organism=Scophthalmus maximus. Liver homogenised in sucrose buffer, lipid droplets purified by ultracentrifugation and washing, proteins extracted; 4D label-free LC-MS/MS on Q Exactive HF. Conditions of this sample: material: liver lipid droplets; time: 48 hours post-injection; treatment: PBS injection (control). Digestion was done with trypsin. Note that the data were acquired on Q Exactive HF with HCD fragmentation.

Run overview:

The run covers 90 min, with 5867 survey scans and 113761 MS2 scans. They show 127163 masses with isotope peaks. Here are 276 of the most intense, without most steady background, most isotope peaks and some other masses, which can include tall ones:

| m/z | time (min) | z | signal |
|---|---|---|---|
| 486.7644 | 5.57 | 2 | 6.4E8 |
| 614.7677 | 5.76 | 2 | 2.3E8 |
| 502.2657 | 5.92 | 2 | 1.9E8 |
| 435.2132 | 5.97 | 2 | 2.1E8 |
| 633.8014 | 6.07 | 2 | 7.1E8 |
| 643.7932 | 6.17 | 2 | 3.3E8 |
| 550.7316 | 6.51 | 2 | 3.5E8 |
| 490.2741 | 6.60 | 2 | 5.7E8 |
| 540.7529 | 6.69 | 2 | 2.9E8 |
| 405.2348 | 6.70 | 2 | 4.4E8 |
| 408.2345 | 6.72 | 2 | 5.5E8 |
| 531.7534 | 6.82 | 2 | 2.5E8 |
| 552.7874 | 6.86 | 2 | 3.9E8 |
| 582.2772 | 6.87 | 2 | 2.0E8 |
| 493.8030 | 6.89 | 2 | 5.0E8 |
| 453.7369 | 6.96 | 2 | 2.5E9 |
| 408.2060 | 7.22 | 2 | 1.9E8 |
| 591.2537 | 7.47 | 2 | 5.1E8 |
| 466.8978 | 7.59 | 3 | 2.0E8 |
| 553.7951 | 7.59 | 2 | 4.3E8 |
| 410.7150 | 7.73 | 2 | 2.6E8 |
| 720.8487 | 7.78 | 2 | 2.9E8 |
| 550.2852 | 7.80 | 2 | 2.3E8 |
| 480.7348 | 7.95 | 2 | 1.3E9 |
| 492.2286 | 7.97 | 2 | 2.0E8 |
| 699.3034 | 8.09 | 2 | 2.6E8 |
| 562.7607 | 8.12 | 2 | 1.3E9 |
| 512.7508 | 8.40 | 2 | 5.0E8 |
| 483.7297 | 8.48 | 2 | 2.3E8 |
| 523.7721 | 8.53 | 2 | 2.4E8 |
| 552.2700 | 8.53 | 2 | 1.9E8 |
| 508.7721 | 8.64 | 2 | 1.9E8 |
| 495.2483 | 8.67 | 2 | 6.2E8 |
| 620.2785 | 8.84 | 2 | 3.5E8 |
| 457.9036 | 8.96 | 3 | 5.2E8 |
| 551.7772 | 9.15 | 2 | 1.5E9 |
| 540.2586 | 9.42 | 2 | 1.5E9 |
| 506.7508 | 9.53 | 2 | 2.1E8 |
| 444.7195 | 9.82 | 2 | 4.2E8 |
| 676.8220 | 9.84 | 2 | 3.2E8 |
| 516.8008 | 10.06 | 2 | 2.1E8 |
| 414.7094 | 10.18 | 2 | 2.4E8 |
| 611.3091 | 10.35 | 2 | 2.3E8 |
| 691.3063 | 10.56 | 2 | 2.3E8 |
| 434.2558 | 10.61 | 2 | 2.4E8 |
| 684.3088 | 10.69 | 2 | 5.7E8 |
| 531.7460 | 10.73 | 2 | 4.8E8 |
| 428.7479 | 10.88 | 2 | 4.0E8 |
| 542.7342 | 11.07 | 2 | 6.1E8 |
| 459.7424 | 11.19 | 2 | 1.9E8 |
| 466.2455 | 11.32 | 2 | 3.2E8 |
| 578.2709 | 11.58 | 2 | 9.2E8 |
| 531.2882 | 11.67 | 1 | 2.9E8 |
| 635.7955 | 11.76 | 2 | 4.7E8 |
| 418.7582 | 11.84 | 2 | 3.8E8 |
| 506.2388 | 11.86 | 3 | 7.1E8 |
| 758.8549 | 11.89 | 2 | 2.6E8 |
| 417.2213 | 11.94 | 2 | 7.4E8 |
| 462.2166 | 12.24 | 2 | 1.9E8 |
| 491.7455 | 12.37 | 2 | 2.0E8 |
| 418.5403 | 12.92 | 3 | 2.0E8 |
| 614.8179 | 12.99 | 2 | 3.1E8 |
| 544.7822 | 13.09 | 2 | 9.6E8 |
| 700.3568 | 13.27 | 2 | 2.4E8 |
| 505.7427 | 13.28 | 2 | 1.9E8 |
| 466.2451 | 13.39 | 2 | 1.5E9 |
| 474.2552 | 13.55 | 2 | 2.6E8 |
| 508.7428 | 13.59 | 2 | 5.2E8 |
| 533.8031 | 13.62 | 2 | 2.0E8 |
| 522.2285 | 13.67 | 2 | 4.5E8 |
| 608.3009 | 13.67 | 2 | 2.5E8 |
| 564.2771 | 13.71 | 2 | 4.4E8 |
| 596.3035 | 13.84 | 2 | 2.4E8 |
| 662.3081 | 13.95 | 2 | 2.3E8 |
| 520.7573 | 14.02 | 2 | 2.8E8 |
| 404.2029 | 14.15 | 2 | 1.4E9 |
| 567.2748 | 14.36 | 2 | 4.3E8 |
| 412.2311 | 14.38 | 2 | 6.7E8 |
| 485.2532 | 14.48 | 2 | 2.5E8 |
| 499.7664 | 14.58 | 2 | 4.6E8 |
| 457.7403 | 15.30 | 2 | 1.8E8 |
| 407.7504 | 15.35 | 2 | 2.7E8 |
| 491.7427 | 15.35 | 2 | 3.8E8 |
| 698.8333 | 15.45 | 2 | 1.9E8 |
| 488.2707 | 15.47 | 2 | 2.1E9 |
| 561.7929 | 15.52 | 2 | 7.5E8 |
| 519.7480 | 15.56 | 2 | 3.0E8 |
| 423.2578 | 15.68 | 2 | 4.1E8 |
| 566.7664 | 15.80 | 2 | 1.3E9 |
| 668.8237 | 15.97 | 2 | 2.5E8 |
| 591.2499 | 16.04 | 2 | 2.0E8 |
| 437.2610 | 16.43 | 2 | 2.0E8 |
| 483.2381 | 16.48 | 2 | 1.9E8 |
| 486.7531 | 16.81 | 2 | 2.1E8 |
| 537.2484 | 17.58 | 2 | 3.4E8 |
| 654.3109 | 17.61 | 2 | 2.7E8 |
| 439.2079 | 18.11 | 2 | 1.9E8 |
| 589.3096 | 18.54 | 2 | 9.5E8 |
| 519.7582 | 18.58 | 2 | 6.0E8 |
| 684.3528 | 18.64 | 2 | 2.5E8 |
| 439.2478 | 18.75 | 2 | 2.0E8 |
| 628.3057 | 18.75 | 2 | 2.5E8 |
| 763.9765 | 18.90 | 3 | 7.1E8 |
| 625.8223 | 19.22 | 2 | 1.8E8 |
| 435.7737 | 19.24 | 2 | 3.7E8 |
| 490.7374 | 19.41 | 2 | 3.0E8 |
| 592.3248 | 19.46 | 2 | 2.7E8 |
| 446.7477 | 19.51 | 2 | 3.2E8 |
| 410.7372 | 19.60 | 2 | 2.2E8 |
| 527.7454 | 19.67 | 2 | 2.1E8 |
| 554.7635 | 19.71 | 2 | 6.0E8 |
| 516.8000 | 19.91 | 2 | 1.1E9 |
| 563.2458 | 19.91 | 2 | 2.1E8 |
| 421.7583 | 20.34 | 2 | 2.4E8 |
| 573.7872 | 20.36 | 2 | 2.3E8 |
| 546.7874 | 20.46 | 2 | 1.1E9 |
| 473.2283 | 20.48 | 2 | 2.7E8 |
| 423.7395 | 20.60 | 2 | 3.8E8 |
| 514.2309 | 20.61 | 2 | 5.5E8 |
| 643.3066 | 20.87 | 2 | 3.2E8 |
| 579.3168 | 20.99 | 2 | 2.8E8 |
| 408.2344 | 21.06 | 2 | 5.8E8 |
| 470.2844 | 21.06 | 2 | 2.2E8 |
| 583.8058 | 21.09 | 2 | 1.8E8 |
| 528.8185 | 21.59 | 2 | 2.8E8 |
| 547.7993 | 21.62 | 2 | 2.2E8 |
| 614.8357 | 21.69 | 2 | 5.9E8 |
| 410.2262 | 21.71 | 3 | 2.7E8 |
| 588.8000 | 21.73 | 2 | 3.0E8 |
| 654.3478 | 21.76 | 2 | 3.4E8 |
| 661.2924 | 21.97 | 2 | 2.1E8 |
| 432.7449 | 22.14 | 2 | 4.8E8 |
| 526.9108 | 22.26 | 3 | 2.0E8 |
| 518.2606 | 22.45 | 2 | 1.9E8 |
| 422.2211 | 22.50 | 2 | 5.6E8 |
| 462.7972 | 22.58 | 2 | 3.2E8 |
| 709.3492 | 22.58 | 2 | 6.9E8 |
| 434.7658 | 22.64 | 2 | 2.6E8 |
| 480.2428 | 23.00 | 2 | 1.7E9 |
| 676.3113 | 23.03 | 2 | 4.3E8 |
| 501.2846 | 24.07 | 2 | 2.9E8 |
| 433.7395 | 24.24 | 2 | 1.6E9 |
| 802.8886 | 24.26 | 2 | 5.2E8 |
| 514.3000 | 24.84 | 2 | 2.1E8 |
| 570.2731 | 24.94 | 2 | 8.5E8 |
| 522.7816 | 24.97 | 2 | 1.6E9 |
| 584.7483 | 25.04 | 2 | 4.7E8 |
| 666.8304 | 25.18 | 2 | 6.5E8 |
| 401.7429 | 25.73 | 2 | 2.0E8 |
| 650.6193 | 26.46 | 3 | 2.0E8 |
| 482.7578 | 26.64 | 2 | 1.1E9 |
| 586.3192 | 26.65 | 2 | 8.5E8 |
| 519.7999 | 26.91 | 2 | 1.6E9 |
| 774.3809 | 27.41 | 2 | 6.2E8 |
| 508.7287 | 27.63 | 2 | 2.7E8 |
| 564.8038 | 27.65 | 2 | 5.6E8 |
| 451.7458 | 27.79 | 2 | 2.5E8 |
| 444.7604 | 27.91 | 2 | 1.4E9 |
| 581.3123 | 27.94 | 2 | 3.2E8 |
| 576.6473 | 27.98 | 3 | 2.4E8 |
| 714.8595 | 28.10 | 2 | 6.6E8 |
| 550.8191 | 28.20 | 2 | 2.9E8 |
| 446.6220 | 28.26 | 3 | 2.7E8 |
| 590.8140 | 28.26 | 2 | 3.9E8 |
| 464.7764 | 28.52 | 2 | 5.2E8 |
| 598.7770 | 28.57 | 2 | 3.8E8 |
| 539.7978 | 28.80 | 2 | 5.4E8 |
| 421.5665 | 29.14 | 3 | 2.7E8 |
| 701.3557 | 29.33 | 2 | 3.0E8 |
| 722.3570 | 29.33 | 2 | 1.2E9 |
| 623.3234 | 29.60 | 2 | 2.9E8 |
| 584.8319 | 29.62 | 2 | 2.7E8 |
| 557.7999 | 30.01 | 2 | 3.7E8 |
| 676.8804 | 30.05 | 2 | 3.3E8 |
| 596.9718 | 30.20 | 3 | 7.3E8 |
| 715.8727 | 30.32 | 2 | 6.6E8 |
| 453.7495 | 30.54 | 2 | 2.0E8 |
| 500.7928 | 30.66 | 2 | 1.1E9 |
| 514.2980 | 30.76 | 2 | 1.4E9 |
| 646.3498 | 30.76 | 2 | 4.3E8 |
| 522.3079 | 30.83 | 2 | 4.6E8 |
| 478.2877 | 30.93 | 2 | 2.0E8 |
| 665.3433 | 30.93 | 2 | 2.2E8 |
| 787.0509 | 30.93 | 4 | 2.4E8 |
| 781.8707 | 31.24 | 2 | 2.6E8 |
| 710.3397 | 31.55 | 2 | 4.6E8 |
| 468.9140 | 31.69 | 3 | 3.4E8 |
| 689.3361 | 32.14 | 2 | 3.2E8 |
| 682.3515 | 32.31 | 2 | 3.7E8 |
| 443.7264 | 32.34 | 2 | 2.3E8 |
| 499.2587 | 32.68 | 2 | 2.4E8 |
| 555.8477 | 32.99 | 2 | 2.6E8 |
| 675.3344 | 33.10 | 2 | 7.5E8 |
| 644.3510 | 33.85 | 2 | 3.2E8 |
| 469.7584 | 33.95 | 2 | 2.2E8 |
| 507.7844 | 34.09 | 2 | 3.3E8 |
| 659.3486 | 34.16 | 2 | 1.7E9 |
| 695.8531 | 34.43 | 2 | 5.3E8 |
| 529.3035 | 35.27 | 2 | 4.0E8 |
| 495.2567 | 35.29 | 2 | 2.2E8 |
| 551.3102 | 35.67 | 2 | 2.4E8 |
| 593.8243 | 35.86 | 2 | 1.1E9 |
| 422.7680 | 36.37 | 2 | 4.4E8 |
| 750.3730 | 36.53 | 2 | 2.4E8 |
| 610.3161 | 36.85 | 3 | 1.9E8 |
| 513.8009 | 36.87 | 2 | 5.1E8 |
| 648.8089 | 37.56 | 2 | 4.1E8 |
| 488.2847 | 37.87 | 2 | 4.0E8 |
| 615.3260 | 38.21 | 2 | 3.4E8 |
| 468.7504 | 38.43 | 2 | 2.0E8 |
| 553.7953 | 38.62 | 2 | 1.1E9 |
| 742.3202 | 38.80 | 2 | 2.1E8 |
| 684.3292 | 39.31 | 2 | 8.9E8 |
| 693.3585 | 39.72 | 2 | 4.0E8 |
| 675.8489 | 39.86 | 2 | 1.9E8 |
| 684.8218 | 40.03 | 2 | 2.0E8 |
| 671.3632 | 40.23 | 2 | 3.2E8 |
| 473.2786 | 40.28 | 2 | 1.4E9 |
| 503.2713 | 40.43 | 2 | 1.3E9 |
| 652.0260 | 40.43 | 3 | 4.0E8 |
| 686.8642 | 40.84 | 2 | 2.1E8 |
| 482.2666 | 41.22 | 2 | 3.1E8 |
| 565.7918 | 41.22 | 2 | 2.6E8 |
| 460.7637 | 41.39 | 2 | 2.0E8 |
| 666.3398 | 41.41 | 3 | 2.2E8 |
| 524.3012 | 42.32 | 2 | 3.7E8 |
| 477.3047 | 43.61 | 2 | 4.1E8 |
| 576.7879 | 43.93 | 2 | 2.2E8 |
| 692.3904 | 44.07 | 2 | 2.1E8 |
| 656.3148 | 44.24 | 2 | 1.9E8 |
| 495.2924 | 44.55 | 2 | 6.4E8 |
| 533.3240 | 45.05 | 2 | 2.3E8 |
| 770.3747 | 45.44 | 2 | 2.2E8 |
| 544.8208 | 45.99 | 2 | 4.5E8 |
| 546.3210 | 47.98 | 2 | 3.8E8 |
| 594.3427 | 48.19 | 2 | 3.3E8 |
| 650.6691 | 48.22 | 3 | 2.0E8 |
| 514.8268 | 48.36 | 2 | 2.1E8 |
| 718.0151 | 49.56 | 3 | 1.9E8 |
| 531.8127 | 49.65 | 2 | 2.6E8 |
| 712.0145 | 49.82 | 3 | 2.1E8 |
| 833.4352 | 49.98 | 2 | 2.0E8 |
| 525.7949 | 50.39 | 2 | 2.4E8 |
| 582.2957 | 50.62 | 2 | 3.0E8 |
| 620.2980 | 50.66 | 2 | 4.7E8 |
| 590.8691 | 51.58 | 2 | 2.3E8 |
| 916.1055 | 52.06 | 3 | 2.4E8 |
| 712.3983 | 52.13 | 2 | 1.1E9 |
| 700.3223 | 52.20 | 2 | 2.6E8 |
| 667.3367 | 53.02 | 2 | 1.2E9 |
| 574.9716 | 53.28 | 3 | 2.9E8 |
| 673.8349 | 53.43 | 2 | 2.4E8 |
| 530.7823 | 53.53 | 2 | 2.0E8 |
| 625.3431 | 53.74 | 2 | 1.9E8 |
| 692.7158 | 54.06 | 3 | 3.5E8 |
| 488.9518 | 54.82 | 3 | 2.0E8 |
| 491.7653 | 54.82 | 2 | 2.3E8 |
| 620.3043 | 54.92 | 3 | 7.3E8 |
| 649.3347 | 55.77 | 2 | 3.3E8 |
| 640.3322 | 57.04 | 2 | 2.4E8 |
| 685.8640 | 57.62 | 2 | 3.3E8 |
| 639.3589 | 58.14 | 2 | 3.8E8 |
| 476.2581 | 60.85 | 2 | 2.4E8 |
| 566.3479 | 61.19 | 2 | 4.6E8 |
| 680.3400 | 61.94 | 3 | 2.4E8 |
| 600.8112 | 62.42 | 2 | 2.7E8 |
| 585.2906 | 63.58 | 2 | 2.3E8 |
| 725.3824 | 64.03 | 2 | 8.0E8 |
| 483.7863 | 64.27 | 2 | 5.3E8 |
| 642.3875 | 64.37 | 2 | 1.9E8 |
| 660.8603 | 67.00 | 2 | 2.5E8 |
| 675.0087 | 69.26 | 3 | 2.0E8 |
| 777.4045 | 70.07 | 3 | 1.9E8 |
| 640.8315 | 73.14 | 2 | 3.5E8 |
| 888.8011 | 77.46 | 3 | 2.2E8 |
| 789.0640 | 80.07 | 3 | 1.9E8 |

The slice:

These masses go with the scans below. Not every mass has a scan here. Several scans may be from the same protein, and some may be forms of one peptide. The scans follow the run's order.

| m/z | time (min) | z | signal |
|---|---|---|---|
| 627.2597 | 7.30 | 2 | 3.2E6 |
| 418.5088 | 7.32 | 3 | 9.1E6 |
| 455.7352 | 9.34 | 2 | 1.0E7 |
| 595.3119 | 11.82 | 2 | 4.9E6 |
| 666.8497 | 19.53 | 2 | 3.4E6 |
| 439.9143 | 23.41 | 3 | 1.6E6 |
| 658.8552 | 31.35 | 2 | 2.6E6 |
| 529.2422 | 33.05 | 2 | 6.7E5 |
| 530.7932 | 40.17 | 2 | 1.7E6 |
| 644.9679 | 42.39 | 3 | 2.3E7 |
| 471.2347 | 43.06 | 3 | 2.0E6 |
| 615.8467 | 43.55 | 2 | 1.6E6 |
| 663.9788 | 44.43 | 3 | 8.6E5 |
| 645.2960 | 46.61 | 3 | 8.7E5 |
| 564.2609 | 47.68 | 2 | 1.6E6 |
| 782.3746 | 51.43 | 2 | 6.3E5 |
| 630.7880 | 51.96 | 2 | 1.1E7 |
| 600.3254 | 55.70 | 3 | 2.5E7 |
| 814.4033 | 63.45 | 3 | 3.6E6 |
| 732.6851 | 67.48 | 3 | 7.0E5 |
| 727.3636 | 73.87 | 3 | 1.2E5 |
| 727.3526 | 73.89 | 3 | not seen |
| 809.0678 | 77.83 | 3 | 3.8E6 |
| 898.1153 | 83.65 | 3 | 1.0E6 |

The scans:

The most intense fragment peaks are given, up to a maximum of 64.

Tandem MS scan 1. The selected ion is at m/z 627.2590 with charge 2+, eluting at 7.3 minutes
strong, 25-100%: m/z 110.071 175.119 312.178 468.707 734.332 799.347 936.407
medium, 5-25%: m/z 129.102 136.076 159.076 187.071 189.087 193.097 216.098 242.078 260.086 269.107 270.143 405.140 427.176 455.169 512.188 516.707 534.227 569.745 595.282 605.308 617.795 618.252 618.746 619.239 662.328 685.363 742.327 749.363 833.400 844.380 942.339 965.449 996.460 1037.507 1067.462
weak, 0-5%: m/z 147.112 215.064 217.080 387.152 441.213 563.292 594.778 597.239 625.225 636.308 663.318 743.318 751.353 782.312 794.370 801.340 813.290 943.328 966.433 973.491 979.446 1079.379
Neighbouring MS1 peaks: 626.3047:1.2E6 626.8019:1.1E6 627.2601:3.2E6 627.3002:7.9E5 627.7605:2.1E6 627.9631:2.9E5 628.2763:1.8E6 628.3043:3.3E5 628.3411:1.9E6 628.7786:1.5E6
What each peak is:
y(1) +R 175.119
y(2) +H 312.178
y(5) +DWE 742.327
y(6) +G 799.347
y(7) +H 936.407
y(7)++ 468.707
y(8)++ +M 534.227
y(9)++ +A 569.745
b(2) +DA 187.071
b(4) +MH 455.169
b(5) +G 512.188
b(7) +DW 813.290
b(8) +E 942.339
a(2) 159.076
a(4) 427.176
precursor-H2O++ 618.252
precursor-NH3++ 618.746
internal-MH 269.107
imm(H) 110.071
Leading candidate: DAMHGDWEHR
Reliability: 99%

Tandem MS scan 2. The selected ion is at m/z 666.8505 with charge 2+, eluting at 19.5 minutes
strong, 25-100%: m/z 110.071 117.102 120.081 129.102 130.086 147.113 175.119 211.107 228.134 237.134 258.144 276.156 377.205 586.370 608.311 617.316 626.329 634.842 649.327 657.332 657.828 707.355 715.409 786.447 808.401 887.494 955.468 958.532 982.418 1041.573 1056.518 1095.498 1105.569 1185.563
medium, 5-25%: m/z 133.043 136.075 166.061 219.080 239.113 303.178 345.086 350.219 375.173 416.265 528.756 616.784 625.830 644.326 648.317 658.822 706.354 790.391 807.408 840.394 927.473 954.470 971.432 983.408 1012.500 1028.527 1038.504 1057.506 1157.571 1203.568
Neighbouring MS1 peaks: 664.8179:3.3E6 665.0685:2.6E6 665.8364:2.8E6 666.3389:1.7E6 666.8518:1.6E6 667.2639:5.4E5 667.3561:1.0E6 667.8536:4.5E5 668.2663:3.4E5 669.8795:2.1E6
What each peak is:
y(1) +R 175.119
y(2) +Q 303.178
y(3) +I 416.265
y(5) +GL 586.370
y(6) +E 715.409
y(7) +A 786.447
y(8) +T 887.494
y(9) +A 958.532
y(10) +M[Oxidation] 1105.569
y(11)++ +Q 617.316
b(2) +VQ 228.134
b(3) +M[Oxidation] 375.173
y(10)-CH4SO 1041.573
y(11)-H2O++ 608.311
b(2)-NH3 211.107
Leading candidate: VQM[Oxidation]ATAEGLIQR
Reliability: 99%

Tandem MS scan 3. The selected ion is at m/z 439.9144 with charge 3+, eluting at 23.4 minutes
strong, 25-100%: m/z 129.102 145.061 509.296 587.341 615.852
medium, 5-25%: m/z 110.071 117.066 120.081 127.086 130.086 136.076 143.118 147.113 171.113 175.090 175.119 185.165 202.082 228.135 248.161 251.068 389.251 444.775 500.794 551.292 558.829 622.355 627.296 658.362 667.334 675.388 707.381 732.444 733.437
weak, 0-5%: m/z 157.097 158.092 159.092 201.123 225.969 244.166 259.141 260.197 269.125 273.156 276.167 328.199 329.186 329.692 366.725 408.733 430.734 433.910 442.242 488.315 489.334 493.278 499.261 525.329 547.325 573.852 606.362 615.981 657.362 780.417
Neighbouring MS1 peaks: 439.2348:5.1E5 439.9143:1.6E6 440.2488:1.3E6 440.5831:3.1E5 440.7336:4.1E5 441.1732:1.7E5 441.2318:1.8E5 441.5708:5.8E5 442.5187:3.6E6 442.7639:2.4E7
What each peak is:
y(1) +R 175.119
y(2) +T 276.167
y(3) +L 389.251
y(4) +V 488.315
y(6) +PF 732.444
y(6)++ 366.725
y(7)++ +R 444.775
y(8)++ +E 509.296
y(9)++ +V 558.829
y(10)++ +G 587.341
y(11)++ +G 615.852
b(2) +SG 145.061
b(3) +G 202.082
y(1)-NH3 158.092
y(2)-NH3 259.141
a(2) 117.066
precursor-H2O+++ 433.910
internal-GV-CO 129.102
internal-GV 157.097
internal-GVER 442.242
imm(F) 120.081
Leading candidate: SGGVERPFVLTR
Reliability: 99%

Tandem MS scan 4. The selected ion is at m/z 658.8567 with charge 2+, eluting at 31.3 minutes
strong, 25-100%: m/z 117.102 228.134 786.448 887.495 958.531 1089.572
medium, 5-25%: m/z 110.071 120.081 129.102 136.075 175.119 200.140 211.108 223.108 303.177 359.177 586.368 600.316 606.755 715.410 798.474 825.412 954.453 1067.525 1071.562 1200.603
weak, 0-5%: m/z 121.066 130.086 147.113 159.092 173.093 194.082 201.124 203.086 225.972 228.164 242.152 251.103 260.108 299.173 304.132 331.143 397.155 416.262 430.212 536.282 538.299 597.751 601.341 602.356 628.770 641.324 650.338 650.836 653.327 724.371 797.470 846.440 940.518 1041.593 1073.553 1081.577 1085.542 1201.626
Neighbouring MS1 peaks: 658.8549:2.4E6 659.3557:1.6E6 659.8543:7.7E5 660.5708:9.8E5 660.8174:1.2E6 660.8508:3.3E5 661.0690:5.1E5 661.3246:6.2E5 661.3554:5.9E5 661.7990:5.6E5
Relative to scan 2, the neutral mass is about 15.99 Da lighter. The peaks in common include that scan's y(1), y(2), y(3), y(5), y(6), y(7), y(8) and y(9). Shifted by that mass: scan 2's b(3) to 359.177, y(10) to 1089.572.
What each peak is:
y(1) +R 175.119
y(2) +Q 303.177
y(3) +I 416.262
y(5) +GL 586.368
y(6) +E 715.410
y(7) +A 786.448
y(8) +T 887.495
y(9) +A 958.531
y(10) +M 1089.572
b(2) +VQ 228.134
b(3) +M 359.177
b(4) +A 430.212
y(9)-H2O 940.518
y(10)-H2O 1071.562
y(10)-H2O++ 536.282
y(11)-NH3 1200.603
y(11)-H2O++ 600.316
b(2)-NH3 211.108
a(2) 200.140
precursor-NH3++ 650.338
internal-AT 173.093
internal-MA 203.086
internal-IQ 242.152
internal-QM 260.108
internal-MAT 304.132
internal-QMA 331.143
precursor-NH3++ isotope 650.836
Leading candidate: VQMATAEGLIQR
Reliability: 99%

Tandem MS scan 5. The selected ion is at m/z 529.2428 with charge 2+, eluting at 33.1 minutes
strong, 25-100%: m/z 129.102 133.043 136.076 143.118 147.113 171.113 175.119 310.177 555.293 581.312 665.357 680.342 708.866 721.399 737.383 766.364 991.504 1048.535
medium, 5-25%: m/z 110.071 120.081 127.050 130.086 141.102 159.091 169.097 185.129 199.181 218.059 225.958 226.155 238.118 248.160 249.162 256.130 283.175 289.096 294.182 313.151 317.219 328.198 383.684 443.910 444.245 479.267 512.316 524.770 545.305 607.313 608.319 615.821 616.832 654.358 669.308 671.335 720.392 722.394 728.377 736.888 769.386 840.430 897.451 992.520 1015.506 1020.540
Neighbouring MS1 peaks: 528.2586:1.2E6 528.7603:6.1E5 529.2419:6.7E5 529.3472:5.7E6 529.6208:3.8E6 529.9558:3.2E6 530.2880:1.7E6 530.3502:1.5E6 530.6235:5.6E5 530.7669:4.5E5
What each peak is:
y(1) +K 147.113
y(2) +F 294.182
y(5) +GGF 555.293
y(6) +V 654.358
y(7) +D 769.386
y(8) +A 840.430
y(9) +G 897.451
b(2) +C[Carbamidomethyl]G 218.059
b(3) +A 289.096
y(1)-H2O 129.102
y(1)-NH3 130.086
a(1) 133.043
imm(F) 120.081
Leading candidate: C[Carbamidomethyl]GADVGGFFK
Reliability: 99%

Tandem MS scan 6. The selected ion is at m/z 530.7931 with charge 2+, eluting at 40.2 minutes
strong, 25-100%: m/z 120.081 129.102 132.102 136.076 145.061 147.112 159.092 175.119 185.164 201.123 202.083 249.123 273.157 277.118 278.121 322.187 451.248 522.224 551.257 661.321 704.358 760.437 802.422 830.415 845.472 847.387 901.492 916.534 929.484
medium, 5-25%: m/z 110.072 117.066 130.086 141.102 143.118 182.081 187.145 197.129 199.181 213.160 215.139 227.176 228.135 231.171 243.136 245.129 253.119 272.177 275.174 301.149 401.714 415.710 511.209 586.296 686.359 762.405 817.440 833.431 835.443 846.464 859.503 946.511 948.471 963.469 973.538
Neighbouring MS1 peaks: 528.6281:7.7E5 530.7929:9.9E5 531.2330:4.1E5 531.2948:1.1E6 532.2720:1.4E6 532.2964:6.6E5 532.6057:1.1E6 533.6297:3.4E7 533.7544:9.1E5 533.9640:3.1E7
Against scan 3, this peptide measures about 257.15 Da lighter. The peaks in common include that scan's b(2) and b(3). Moved by the same mass: that scan's y(3) to 132.102 (y(1) here), y(4) to 231.171 (y(2) here).
What each peak is:
y(1) +L 132.102
y(2) +V 231.171
y(6) 760.437
y(7) +V 859.503
y(8) +G 916.534
y(9) +G 973.538
b(2) +SG 145.061
b(3) +G 202.083
b(4) +V 301.149
b(6) +ER 586.296
b(8) +PF 830.415
b(8)++ 415.710
b(9) +V 929.484
y(2)-H2O 213.160
a(2) 117.066
a(4) 273.157
a(8) 802.422
a(9) 901.492
imm(F) 120.081
Leading candidate: SGGVERPFVL
Reliability: 99%

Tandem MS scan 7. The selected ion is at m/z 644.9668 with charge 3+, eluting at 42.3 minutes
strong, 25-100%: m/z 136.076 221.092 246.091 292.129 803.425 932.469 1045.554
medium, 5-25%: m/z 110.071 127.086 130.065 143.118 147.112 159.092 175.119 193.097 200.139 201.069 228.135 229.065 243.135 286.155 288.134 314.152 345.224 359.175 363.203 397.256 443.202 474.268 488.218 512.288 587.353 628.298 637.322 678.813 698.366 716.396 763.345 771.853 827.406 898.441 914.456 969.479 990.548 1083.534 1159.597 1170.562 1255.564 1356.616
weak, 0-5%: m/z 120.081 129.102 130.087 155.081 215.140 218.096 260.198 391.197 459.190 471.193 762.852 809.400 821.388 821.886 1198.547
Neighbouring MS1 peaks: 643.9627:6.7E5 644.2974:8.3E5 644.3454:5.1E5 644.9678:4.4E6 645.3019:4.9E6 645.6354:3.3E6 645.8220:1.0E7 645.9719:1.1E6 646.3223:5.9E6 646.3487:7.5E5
What each peak is:
y(1) +K 147.112
y(2) +L 260.198
y(3) +H 397.256
y(4) +D 512.288
y(5) +W 698.366
y(6) +E 827.406
y(7) +A 898.441
y(8) +A 969.479
y(9) +N 1083.534
y(10) +D 1198.547
y(11) +G 1255.564
y(11)++ 628.298
y(12) +T 1356.616
y(12)++ 678.813
y(13)++ +W 771.853
y(14)++ +V 821.388
b(2) +YG 221.092
b(3) +A 292.129
b(4) +V 391.197
y(1)-H2O 129.102
y(1)-NH3 130.087
y(6)-H2O 809.400
y(13)-H2O++ 762.852
y(13)-NH3++ 763.345
a(2) 193.097
a(4) 363.203
internal-GAV 228.135
imm(H) 110.071
imm(Y) 136.076
imm(W) 159.092
y(14)++ isotope 821.886
Leading candidate: YGAVWTGDNAAEWDHLK
Reliability: 99%
Probable co-eluting peptide: MNIESEIEAVR [z=2] - y(1) 175.119, b(2) 246.091, y(3) 345.224, b(3) 359.175, y(4) 474.268, b(4) 488.218, y(5) 587.353, y(6) 716.396, y(7) 803.425, y(8) 932.469, y(9) 1045.554, y(10) 1159.597

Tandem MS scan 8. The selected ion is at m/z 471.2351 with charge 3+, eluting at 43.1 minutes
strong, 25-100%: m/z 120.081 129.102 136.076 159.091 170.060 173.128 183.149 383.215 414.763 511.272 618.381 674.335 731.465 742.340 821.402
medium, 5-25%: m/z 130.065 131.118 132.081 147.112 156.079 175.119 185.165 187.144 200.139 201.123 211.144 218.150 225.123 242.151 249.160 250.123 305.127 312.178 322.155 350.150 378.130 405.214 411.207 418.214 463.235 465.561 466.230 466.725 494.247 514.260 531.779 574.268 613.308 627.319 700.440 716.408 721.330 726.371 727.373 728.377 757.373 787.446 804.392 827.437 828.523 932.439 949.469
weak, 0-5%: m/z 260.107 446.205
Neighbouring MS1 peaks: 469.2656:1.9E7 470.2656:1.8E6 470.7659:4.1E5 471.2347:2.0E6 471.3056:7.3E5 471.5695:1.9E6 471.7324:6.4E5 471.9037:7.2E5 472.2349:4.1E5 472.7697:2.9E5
What each peak is:
y(1) +R 175.119
y(2) +H 312.178
y(3) +A 383.215
y(4) +Q 511.272
y(5) +Y 674.335
y(6) +F 821.402
y(6)++ 411.207
y(7) +Q 949.469
y(8)++ +L 531.779
y(9)++ +Y 613.308
b(2) +WY 350.150
b(3) +L 463.235
y(4)-NH3 494.247
y(7)-NH3 932.439
y(7)-NH3++ 466.725
b(4)-NH3 574.268
b(5)-NH3 721.330
a(2) 322.155
precursor-NH3+++ 465.561
internal-LQ 242.151
internal-YLQ 405.214
imm(F) 120.081
imm(Y) 136.076
imm(W) 159.091
Leading candidate: WYLQFYQAHR
Reliability: 99%

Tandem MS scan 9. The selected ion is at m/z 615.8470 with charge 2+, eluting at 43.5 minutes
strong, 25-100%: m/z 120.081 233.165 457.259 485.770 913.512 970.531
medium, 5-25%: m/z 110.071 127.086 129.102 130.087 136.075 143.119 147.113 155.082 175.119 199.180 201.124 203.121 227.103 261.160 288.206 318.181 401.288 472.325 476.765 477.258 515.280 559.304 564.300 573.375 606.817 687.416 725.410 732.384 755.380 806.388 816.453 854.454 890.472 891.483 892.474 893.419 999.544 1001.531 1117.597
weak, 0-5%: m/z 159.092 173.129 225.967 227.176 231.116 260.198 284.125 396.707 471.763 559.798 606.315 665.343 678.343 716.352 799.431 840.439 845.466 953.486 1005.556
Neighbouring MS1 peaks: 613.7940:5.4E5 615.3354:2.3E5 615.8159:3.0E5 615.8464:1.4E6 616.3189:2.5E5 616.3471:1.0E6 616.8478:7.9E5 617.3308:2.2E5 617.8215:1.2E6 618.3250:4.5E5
What each peak is:
y(1) +R 175.119
y(2) +I 288.206
y(3) +L 401.288
y(4) +A 472.325
y(5) +T 573.375
y(6) +N 687.416
y(7) +E 816.453
y(8) +P 913.512
y(8)++ 457.259
y(9) +G 970.531
y(9)++ 485.770
y(10) +F 1117.597
y(10)++ 559.304
b(2) +LF 261.160
b(3) +G 318.181
y(7)-NH3 799.431
y(9)-H2O++ 476.765
y(9)-NH3++ 477.258
a(2) 233.165
internal-GP-CO 127.086
internal-GP 155.082
internal-LI-CO 199.180
internal-PE 227.103
internal-LI 227.176
internal-GPE 284.125
imm(F) 120.081
Leading candidate: LFGPENTALIR
Reliability: 99%

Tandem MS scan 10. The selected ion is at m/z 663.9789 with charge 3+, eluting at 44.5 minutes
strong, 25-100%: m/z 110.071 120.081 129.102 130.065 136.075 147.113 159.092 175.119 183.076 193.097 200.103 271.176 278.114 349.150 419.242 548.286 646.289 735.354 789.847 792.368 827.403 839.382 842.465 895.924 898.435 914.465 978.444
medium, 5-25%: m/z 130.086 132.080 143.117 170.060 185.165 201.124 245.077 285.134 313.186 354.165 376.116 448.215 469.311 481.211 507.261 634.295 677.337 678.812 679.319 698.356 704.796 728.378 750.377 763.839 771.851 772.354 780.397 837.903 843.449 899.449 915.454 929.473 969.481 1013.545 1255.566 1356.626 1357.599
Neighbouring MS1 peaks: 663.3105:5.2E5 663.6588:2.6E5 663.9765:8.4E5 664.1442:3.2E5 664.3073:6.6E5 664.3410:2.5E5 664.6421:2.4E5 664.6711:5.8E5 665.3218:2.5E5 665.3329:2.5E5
Compared with scan 7, this peptide measures about 57.04 Da heavier. Recurring here: scan 7's y(5), y(6), y(7), y(8), y(11), y(12), y(12)++ and y(13)++.
What each peak is:
y(1) +K 147.113
y(5) 698.356
y(6) +E 827.403
y(7) +A 898.435
y(8) +A 969.481
y(11) +GDN 1255.566
y(12) +T 1356.626
y(12)++ 678.812
y(13)++ +W 771.851
b(2) +[Carbamidomethyl]-YG 278.114
b(3) +A 349.150
b(4) +V 448.215
b(5) +W 634.295
b(6) +T 735.354
b(7) +G 792.368
y(1)-H2O 129.102
y(1)-NH3 130.086
a(1) 193.097
imm(H) 110.071
imm(Y) 136.075
imm(W) 159.092
y(12)++ isotope 679.319
y(13)++ isotope 772.354
Leading candidate: [Carbamidomethyl]-YGAVWTGDNAAEWDHLK
Reliability: 75%

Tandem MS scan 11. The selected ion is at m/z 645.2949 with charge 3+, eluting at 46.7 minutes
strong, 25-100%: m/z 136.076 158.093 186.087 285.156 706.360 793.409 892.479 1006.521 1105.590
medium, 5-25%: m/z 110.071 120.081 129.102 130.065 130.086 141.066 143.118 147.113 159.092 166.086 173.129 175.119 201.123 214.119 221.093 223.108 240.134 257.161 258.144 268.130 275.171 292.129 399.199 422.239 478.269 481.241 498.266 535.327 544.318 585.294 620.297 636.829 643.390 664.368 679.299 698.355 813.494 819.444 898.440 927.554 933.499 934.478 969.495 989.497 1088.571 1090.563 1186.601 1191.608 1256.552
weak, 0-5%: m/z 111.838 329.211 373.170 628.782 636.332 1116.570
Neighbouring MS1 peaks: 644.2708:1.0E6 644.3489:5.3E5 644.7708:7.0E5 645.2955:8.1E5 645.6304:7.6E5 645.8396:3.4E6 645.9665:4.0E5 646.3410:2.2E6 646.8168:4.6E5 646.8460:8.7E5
Against scan 7, this peptide measures about 0.98 Da heavier. Recurring here: that scan's b(2), b(3), y(1), y(5), y(7) and y(8). Shifted by that mass, divided by the ion's charge: that scan's y(11) to 1256.552, y(11)++ to 628.782, y(12)++ to 679.299.
What each peak is:
y(1) +K 147.113
y(5) 698.355
y(7) +AE 898.440
y(8) +A 969.495
y(11) +GDN[Deamidated] 1256.552
y(11)++ 628.782
y(12)++ +T 679.299
b(2) +YG 221.093
b(3) +A 292.129
y(1)-H2O 129.102
y(1)-NH3 130.086
imm(H) 110.071
imm(Y) 136.076
imm(W) 159.092
Leading candidate: YGAVWTGDN[Deamidated]AAEWDHLK
Reliability: 90%

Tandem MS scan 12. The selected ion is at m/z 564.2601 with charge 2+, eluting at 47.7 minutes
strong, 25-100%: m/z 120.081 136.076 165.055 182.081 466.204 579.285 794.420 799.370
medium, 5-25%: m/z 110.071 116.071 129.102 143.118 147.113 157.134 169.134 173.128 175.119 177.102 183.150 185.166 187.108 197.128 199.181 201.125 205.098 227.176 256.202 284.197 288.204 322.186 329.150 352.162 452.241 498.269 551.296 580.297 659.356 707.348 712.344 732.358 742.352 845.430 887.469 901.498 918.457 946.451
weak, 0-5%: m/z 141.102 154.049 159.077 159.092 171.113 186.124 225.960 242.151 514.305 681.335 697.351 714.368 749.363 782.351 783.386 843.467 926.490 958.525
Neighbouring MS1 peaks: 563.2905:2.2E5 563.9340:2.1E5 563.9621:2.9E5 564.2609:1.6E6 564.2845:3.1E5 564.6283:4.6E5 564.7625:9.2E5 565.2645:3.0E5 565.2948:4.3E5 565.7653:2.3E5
What each peak is:
y(1) +Y 182.081
y(2) +F 329.150
b(3) +DVH 352.162
b(4) +N 466.204
b(5) +L 579.285
b(6) +Y 742.352
b(7) +G 799.370
b(8) +F 946.451
b(7)-NH3 782.351
a(2) 187.108
a(5) 551.296
internal-GF-CO 177.102
internal-GF 205.098
imm(H) 110.071
imm(F) 120.081
imm(Y) 136.076
Leading candidate: DVHNLYGFY
Reliability: 99%

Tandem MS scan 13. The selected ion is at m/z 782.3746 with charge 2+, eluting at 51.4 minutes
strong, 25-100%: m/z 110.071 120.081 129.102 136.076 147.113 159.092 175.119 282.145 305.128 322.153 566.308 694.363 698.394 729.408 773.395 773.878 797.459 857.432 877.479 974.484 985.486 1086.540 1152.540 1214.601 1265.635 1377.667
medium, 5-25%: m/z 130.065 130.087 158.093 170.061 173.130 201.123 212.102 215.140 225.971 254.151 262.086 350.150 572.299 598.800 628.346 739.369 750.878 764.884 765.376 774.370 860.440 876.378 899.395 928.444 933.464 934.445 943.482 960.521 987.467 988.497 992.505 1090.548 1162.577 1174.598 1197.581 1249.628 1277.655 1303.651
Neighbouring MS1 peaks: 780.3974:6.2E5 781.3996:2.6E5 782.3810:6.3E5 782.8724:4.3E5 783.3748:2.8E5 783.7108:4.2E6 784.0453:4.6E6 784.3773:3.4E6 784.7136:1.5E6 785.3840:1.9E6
What each peak is:
y(1) +R 175.119
y(4) +PFF 566.308
y(5) +Q 694.363
y(6) +Y 857.432
y(8) +GA 985.486
y(9) +T 1086.540
y(10) +Q 1214.601
y(11) +Y 1377.667
b(2) +WY 350.150
y(1)-NH3 158.093
y(10)-NH3 1197.581
y(10)-H2O++ 598.800
a(2) 322.153
imm(F) 120.081
imm(Y) 136.076
imm(W) 159.092
Leading candidate: WYQTGAYQPFFR
Reliability: 99%

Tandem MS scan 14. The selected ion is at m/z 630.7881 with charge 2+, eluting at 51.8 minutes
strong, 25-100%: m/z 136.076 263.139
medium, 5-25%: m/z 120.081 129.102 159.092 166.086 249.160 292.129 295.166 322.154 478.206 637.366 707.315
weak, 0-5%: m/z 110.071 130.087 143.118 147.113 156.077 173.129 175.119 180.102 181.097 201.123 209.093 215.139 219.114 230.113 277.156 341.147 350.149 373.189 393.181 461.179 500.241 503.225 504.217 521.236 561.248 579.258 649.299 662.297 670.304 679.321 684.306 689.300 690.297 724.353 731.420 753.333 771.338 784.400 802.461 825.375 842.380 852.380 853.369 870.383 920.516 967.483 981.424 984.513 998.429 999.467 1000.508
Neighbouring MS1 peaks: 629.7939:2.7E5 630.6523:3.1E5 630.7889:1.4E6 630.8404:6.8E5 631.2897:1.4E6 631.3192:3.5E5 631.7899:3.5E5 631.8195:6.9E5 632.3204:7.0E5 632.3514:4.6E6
What each peak is:
y(1) +F 166.086
y(2) +P 263.139
b(2) +WY 350.149
b(3) +Q 478.206
b(4) +T 579.258
b(6) +GA 707.315
b(7) +Y 870.383
b(8) +Q 998.429
y(3)-H2O 373.189
b(3)-NH3 461.179
b(4)-H2O 561.248
b(6)-H2O 689.300
b(6)-NH3 690.297
b(7)-H2O 852.380
b(8)-NH3 981.424
a(2) 322.154
a(6) 679.321
a(7) 842.380
internal-QT 230.113
internal-YQ 292.129
imm(F) 120.081
imm(Y) 136.076
imm(W) 159.092
Leading candidate: WYQTGAYQPF
Reliability: 99%

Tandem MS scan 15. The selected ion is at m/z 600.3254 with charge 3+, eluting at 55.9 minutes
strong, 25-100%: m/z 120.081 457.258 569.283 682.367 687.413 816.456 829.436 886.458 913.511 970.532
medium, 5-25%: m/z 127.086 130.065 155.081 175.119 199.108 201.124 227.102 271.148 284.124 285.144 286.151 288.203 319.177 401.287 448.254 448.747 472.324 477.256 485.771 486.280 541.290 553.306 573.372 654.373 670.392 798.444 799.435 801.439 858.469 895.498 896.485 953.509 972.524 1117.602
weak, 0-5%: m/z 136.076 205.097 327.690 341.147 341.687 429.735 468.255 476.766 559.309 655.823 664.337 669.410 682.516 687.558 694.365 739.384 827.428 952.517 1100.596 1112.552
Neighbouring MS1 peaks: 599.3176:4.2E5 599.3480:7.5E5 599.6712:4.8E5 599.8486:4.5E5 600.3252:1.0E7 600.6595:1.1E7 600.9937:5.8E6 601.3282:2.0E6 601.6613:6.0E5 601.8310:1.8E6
Against scan 9, the neutral mass is about 568.27 Da heavier. The peaks in common include that scan's y(6), y(7), y(8), y(8)++, y(9), y(9)++, y(10) and y(10)++. Shifted by that mass: that scan's b(2) to 829.436 (b(6) here), b(3) to 886.458 (b(7) here).
What each peak is:
y(1) +R 175.119
y(2) +I 288.203
y(3) +L 401.287
y(4) +A 472.324
y(5) +T 573.372
y(6) +N 687.413
y(7) +E 816.456
y(8) +P 913.511
y(8)++ 457.258
y(9) +G 970.532
y(9)++ 485.771
y(10) +F 1117.602
y(10)++ 559.309
b(2) +RE 286.151
b(4) +PW 569.283
b(4)++ 285.144
b(5) +L 682.367
b(5)++ 341.687
b(6) +F 829.436
b(7) +G 886.458
b(9) +PE 1112.552
y(6)-H2O 669.410
y(6)-NH3 670.392
y(7)-H2O 798.444
y(7)-NH3 799.435
y(8)-H2O 895.498
y(8)-NH3 896.485
y(8)-H2O++ 448.254
y(8)-NH3++ 448.747
y(9)-H2O 952.517
y(9)-NH3 953.509
y(9)-H2O++ 476.766
y(9)-NH3++ 477.256
a(4) 541.290
a(5) 654.373
a(6) 801.439
internal-GP-CO 127.086
internal-GP 155.081
internal-EP-CO 199.108
internal-FG 205.097
internal-EP 227.102
internal-GPE 284.124
internal-PEN 341.147
imm(F) 120.081
Leading candidate: REPWLFGPENTALIR
Reliability: 99%

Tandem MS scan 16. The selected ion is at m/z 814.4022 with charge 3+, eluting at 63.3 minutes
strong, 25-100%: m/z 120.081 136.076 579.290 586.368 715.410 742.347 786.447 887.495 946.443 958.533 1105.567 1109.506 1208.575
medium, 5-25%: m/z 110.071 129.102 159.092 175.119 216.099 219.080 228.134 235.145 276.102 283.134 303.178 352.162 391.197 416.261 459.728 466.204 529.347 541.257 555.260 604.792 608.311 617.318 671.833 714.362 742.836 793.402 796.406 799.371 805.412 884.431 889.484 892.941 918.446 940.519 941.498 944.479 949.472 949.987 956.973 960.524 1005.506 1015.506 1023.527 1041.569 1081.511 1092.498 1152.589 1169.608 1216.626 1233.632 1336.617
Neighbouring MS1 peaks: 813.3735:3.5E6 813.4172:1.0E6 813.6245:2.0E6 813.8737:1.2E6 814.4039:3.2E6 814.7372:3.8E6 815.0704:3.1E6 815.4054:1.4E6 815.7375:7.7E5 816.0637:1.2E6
Against scan 2, the neutral mass is about 1108.50 Da heavier. The peaks in common include scan 2's y(3), y(5), y(6), y(7), y(8), y(9), y(10) and y(11)++.
What each peak is:
y(1) +R 175.119
y(2) +Q 303.178
y(3) +I 416.261
y(4) +L 529.347
y(5) +G 586.368
y(6) +E 715.410
y(7) +A 786.447
y(8) +T 887.495
y(9) +A 958.533
y(10) +M[Oxidation] 1105.567
y(11) +Q 1233.632
y(11)++ 617.318
b(3) +DVH 352.162
b(4) +N 466.204
b(5) +L 579.290
b(6) +Y 742.347
b(7) +G 799.371
b(8) +F 946.443
b(9) +Y 1109.506
b(9)++ 555.260
b(10) +V 1208.575
b(10)++ 604.792
y(9)-H2O 940.519
y(9)-NH3 941.498
y(10)-CH4SO 1041.569
y(11)-H2O++ 608.311
a(6) 714.362
a(8) 918.446
a(9) 1081.511
internal-M[Oxidation]A 219.080
internal-NL 228.134
internal-QM[Oxidation] 276.102
internal-NLY 391.197
imm(H) 110.071
imm(F) 120.081
imm(Y) 136.076
Leading candidate: DVHNLYGFYVQM[Oxidation]ATAEGLIQR
Reliability: 99%

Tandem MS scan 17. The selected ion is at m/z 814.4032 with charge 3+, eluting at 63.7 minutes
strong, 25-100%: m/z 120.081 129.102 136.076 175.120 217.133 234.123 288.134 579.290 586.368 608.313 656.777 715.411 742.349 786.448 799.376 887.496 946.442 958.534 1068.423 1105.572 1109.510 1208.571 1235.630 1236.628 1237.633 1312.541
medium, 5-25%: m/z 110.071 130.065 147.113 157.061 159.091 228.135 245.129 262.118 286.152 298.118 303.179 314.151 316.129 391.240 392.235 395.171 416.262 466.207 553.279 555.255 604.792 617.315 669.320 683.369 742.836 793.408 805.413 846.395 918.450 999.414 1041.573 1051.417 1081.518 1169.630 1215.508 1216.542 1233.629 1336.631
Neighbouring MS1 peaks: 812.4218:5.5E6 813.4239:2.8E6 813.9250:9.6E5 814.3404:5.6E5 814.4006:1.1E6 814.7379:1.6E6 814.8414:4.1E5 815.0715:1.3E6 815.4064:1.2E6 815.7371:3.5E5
Same precursor as scan 16 and at about the same time. The peaks in common include scan 16's y(5), y(6), y(7), y(8), y(9), y(10), y(11) and y(11)++.
What each peak is:
y(1) +R 175.120
y(2) +Q 303.179
y(3) +I 416.262
y(5) +GL 586.368
y(6) +E 715.411
y(7) +A 786.448
y(8) +T 887.496
y(9) +A 958.534
y(10) +M[Oxidation] 1105.572
y(11) +Q 1233.629
y(11)++ 617.315
b(4) 466.207
b(5) +L 579.290
b(6) +Y 742.349
b(7) +G 799.376
b(8) +F 946.442
b(9) +Y 1109.510
b(9)++ 555.255
b(10) +V 1208.571
b(10)++ 604.792
b(11) +Q 1336.631
y(2)-NH3 286.152
y(10)-CH4SO 1041.573
y(11)-CH4SO 1169.630
y(11)-H2O++ 608.313
a(8) 918.450
a(9) 1081.518
internal-NL 228.135
imm(H) 110.071
imm(F) 120.081
imm(Y) 136.076
Leading candidate: DVHNLYGFYVQM[Oxidation]ATAEGLIQR
Reliability: 99%

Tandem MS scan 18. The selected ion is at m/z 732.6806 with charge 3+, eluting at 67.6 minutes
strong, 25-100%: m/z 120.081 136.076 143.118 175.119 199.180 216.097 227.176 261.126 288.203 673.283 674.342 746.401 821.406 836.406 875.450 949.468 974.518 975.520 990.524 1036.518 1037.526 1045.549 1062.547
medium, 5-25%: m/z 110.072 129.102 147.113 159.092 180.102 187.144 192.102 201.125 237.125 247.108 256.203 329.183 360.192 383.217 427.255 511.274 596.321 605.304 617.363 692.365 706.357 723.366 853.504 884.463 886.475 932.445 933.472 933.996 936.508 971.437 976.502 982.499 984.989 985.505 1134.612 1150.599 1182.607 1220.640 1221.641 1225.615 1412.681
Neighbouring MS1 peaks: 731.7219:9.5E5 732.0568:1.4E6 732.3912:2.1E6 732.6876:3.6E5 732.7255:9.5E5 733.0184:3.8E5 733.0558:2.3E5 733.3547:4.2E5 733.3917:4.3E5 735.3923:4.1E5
Against scan 8, the neutral mass is about 784.34 Da heavier. Shared peaks include scan 8's y(1), y(3), y(4), y(5), y(6) and y(7).
What each peak is:
y(1) +R 175.119
y(3) +AH 383.217
y(4) +Q 511.274
y(5) +Y 674.342
y(6) +F 821.406
y(7) +Q 949.468
y(8) +L 1062.547
y(9) +Y 1225.615
y(10)++ +W 706.357
y(12)++ +PY 836.406
b(7) 971.437
y(7)-NH3 932.445
b(2)-H2O 247.108
b(3)-H2O 360.192
a(2) 237.125
imm(H) 110.072
imm(F) 120.081
imm(Y) 136.076
imm(W) 159.092
Leading candidate: YTLM[Oxidation]PYWYLQFYQAHR
Reliability: 99%
Probable co-eluting peptide: IIEVSHWGNIAVEETIDLR [z=3] - b(2) 227.176, y(2) 288.203, y(5) 617.363, y(7) 875.450, y(8) 974.518, b(9) 1036.518, y(9) 1045.549, b(11) 1220.640

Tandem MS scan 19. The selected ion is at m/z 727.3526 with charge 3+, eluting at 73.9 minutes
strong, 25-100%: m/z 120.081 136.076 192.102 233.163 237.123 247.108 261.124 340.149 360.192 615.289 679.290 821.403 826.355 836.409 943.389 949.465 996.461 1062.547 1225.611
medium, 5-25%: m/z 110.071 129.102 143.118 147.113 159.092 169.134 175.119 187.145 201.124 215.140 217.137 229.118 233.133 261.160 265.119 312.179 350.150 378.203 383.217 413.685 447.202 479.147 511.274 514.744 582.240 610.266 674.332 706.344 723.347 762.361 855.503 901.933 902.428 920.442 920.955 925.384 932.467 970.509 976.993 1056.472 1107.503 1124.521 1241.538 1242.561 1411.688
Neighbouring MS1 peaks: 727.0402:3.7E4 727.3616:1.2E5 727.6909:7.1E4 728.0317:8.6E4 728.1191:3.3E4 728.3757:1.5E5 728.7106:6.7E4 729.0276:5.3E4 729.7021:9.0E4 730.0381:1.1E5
Relative to scan 18, the neutral mass is about 15.98 Da lighter. The peaks in common include scan 18's y(4), y(5), y(6), y(7), y(8), y(9), y(10)++ and y(12)++.
What each peak is:
y(1) +R 175.119
y(2) +H 312.179
y(3) +A 383.217
y(4) +Q 511.274
y(5) +Y 674.332
y(6) +F 821.403
y(7) +Q 949.465
y(8) +L 1062.547
y(9) +Y 1225.611
y(10) +W 1411.688
y(10)++ 706.344
y(12)++ +PY 836.409
y(13)++ +M 901.933
b(2) +YT 265.119
b(3) +L 378.203
b(2)-H2O 247.108
b(3)-H2O 360.192
a(2) 237.123
internal-TL-CO 187.145
internal-TL 215.140
internal-PY 261.124
internal-YW 350.150
internal-PYW 447.202
internal-PYWY 610.266
internal-PYWYL 723.347
imm(H) 110.071
imm(F) 120.081
imm(Y) 136.076
imm(W) 159.092
y(13)++ isotope 902.428
Leading candidate: YTLMPYWYLQFYQAHR
Reliability: 99%
Probable co-eluting peptide: LFGFTDM[Oxidation]DIQGIFPC[Carbamidomethyl]M[Oxidation]QK [z=3] - y(1) 147.113, b(2) 261.160, y(4) 582.240, y(5) 679.290, y(6) 826.355, b(8) 943.389, y(8) 996.461, b(9) 1056.472, y(9) 1124.521

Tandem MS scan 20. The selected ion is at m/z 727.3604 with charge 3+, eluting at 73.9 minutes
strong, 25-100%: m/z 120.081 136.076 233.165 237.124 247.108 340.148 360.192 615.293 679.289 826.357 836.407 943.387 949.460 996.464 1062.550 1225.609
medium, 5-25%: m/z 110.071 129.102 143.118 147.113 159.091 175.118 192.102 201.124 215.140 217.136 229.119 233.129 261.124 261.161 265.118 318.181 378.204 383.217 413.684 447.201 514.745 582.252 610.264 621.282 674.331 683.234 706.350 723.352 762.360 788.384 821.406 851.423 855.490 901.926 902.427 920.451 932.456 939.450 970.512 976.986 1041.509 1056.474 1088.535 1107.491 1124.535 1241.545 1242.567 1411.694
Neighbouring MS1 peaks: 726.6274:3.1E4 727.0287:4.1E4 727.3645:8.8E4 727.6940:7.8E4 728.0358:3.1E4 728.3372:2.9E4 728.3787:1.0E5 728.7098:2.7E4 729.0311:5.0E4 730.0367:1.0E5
The same precursor as scan 19 and at about the same time. Recurring here: scan 19's y(6), y(7), y(8), y(9), y(10), y(10)++, y(12)++ and y(13)++.
What each peak is:
y(1) +R 175.118
y(3) +AH 383.217
y(5) +YQ 674.331
y(6) +F 821.406
y(7) +Q 949.460
y(8) +L 1062.550
y(9) +Y 1225.609
y(10) +W 1411.694
y(10)++ 706.350
y(12)++ +PY 836.407
y(13)++ +M 901.926
b(2) +YT 265.118
b(3) +L 378.204
b(2)-H2O 247.108
b(3)-H2O 360.192
a(2) 237.124
internal-TL 215.140
internal-PY-CO 233.129
internal-PY 261.124
internal-PYW 447.201
internal-PYWY 610.264
internal-PYWYL 723.352
imm(H) 110.071
imm(F) 120.081
imm(Y) 136.076
imm(W) 159.091
y(13)++ isotope 902.427
Leading candidate: YTLMPYWYLQFYQAHR
Reliability: 90%
Probable co-eluting peptide: LFGFTDM[Oxidation]DIQGIFPC[Carbamidomethyl]M[Oxidation]QK [z=3] - y(1) 147.113, b(2) 261.161, b(3) 318.181, y(5) 679.289, y(6) 826.357, b(8) 943.387, y(8) 996.464, b(9) 1056.474, b(11) 1241.545

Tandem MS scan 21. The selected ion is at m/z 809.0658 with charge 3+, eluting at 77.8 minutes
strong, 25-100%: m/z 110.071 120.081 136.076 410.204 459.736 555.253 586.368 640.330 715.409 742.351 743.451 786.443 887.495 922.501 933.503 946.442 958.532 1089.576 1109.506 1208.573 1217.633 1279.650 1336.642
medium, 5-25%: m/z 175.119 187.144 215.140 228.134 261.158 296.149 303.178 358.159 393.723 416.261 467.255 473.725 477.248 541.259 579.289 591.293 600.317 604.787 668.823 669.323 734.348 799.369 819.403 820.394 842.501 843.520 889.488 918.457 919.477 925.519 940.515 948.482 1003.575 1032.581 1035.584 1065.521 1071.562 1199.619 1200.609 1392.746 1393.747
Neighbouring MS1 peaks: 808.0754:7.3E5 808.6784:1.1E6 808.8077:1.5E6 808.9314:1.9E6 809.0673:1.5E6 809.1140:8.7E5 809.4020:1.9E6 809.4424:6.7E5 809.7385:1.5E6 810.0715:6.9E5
Compared with scan 16, the neutral mass is about 16.01 Da lighter. Recurring here: scan 16's y(1), y(2), y(3), y(5), y(6), y(7), y(8) and y(9). Shifted by that mass: that scan's y(10) to 1089.576, y(11) to 1217.633.
What each peak is:
y(1) +R 175.119
y(2) +Q 303.178
y(3) +I 416.261
y(5) +GL 586.368
y(6) +E 715.409
y(7) +A 786.443
y(7)++ 393.723
y(8) +T 887.495
y(9) +A 958.532
y(10) +M 1089.576
y(11) +Q 1217.633
b(5) 579.289
b(6) +Y 742.351
b(7) +G 799.369
b(8) +F 946.442
b(8)++ 473.725
b(9) +Y 1109.506
b(9)++ 555.253
b(10) +V 1208.573
b(10)++ 604.787
b(11) +Q 1336.642
b(11)++ 668.823
b(12)++ +M 734.348
y(9)-H2O 940.515
y(10)-H2O 1071.562
y(11)-H2O 1199.619
y(11)-NH3 1200.609
y(11)-H2O++ 600.317
internal-NL 228.134
imm(H) 110.071
imm(F) 120.081
imm(Y) 136.076
b(11)++ isotope 669.323
Leading candidate: DVHNLYGFYVQMATAEGLIQR
Reliability: 90%

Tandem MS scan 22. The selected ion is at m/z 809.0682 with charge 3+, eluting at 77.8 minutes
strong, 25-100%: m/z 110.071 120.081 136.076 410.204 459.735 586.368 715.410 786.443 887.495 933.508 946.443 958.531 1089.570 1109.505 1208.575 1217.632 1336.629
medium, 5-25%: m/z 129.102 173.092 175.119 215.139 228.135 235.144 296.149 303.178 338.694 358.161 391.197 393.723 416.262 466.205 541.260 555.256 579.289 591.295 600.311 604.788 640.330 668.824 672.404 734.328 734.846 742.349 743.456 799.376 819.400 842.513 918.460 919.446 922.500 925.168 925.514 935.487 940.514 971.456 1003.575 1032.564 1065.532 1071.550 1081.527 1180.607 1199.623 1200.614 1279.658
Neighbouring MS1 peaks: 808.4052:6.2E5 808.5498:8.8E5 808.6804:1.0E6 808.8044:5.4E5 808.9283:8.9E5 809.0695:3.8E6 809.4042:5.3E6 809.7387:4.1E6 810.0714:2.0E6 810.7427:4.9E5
Same precursor as scan 21 and at about the same time. Recurring here: that scan's y(5), y(6), y(7), y(7)++, y(8), y(9), y(10) and y(11).
What each peak is:
y(1) +R 175.119
y(2) +Q 303.178
y(3) +I 416.262
y(5) +GL 586.368
y(6) +E 715.410
y(7) +A 786.443
y(7)++ 393.723
y(8) +T 887.495
y(9) +A 958.531
y(10) +M 1089.570
y(11) +Q 1217.632
b(4) 466.205
b(5) +L 579.289
b(6) +Y 742.349
b(7) +G 799.376
b(8) +F 946.443
b(9) +Y 1109.505
b(9)++ 555.256
b(10) +V 1208.575
b(10)++ 604.788
b(11) +Q 1336.629
b(11)++ 668.824
y(9)-H2O 940.514
y(11)-H2O 1199.623
y(11)-NH3 1200.614
y(11)-H2O++ 600.311
internal-AT 173.092
internal-NL 228.135
internal-NLY 391.197
imm(H) 110.071
imm(F) 120.081
imm(Y) 136.076
Leading candidate: DVHNLYGFYVQMATAEGLIQR
Reliability: 99%

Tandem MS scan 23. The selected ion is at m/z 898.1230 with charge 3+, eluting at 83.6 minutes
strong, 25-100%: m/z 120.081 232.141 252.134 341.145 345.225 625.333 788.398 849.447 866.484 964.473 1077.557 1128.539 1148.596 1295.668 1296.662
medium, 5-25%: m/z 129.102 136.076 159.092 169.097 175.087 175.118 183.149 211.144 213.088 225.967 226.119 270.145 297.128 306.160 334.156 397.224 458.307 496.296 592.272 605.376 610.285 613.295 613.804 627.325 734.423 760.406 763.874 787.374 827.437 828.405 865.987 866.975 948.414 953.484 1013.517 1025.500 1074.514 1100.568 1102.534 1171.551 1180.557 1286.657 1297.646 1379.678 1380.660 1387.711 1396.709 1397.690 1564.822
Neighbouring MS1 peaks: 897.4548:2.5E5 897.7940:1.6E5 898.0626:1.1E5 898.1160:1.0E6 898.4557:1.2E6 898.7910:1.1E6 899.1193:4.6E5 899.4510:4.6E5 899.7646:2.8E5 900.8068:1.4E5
What each peak is:
y(1) +R 175.118
y(2) +G 232.141
y(3) +I 345.225
y(4) +L 458.307
y(5) +F 605.376
y(6) +E 734.423
y(7) +D 849.447
y(8) +D 964.473
y(9) +L 1077.557
y(10) +A 1148.596
y(11) +F 1295.668
y(12) +T 1396.709
y(14) +PA 1564.822
b(2) +PL 211.144
b(3) +W 397.224
b(4) +V 496.296
b(5) +E 625.333
b(6) +Y 788.398
b(8) +PQ 1013.517
b(9) +D 1128.539
b(12) +PAT 1397.690
y(18)-H2O++ 1025.500
b(12)-H2O 1379.678
b(12)-NH3 1380.660
a(2) 183.149
a(6) 760.406
internal-PA 169.097
internal-DP 213.088
internal-PQ 226.119
internal-PAT-H2O 252.134
internal-PAT 270.145
internal-PQD 341.145
internal-PQDPAT 610.285
imm(F) 120.081
imm(Y) 136.076
imm(W) 159.092
y(11) isotope 1296.662
Leading candidate: PLWVEYPQDPATFALDDEFLIGR
Reliability: 90%

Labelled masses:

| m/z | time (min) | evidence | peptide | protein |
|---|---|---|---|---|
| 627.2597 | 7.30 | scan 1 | DAMHGDWEHR | ganabb |
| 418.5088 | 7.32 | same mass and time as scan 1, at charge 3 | DAMHGDWEHR | ganabb |
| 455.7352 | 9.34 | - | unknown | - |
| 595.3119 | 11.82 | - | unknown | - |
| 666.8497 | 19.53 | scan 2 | VQM[Oxidation]ATAEGLIQR | ganabb |
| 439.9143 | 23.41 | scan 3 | SGGVERPFVLTR | ganabb |
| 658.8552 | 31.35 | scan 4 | VQMATAEGLIQR | ganabb |
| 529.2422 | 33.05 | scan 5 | C[Carbamidomethyl]GADVGGFFK | ganabb |
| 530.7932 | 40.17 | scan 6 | SGGVERPFVL | ganabb |
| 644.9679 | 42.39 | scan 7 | YGAVWTGDNAAEWDHLK | ganabb |
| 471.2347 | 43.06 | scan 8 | WYLQFYQAHR | ganabb |
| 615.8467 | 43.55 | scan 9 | LFGPENTALIR | ganabb |
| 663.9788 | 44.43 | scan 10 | [Carbamidomethyl]-YGAVWTGDNAAEWDHLK (uncertain) | ganabb, if the peptide is right |
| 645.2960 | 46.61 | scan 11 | YGAVWTGDN[Deamidated]AAEWDHLK | ganabb |
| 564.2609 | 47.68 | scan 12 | DVHNLYGFY | ganabb |
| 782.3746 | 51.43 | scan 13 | WYQTGAYQPFFR | ganabb |
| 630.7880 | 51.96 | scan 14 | WYQTGAYQPF | ganabb |
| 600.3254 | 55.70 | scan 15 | REPWLFGPENTALIR | ganabb |
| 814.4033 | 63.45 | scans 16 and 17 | DVHNLYGFYVQM[Oxidation]ATAEGLIQR | ganabb |
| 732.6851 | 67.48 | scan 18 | YTLM[Oxidation]PYWYLQFYQAHR | ganabb |
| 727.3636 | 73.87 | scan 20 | YTLMPYWYLQFYQAHR | ganabb |
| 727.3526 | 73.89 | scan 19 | YTLMPYWYLQFYQAHR | ganabb |
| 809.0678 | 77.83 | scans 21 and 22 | DVHNLYGFYVQMATAEGLIQR | ganabb |
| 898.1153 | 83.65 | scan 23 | PLWVEYPQDPATFALDDEFLIGR | ganabb |

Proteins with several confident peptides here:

- Scans 1, 2, 3, 4, 5, 6, 7, 8, 9, 11, 12, 13, 14, 15, 16, 17, 18, 19, 20, 21, 22 and 23: 15 peptides of Neutral alpha-glucosidase AB (ganabb, A0A8D3DHY8). These scans cover residues 584-626, 635-651, 668-677, 687-698, 708-722, 729-744 and 752-774 of its 967 residues. Scan 10 may belong here too.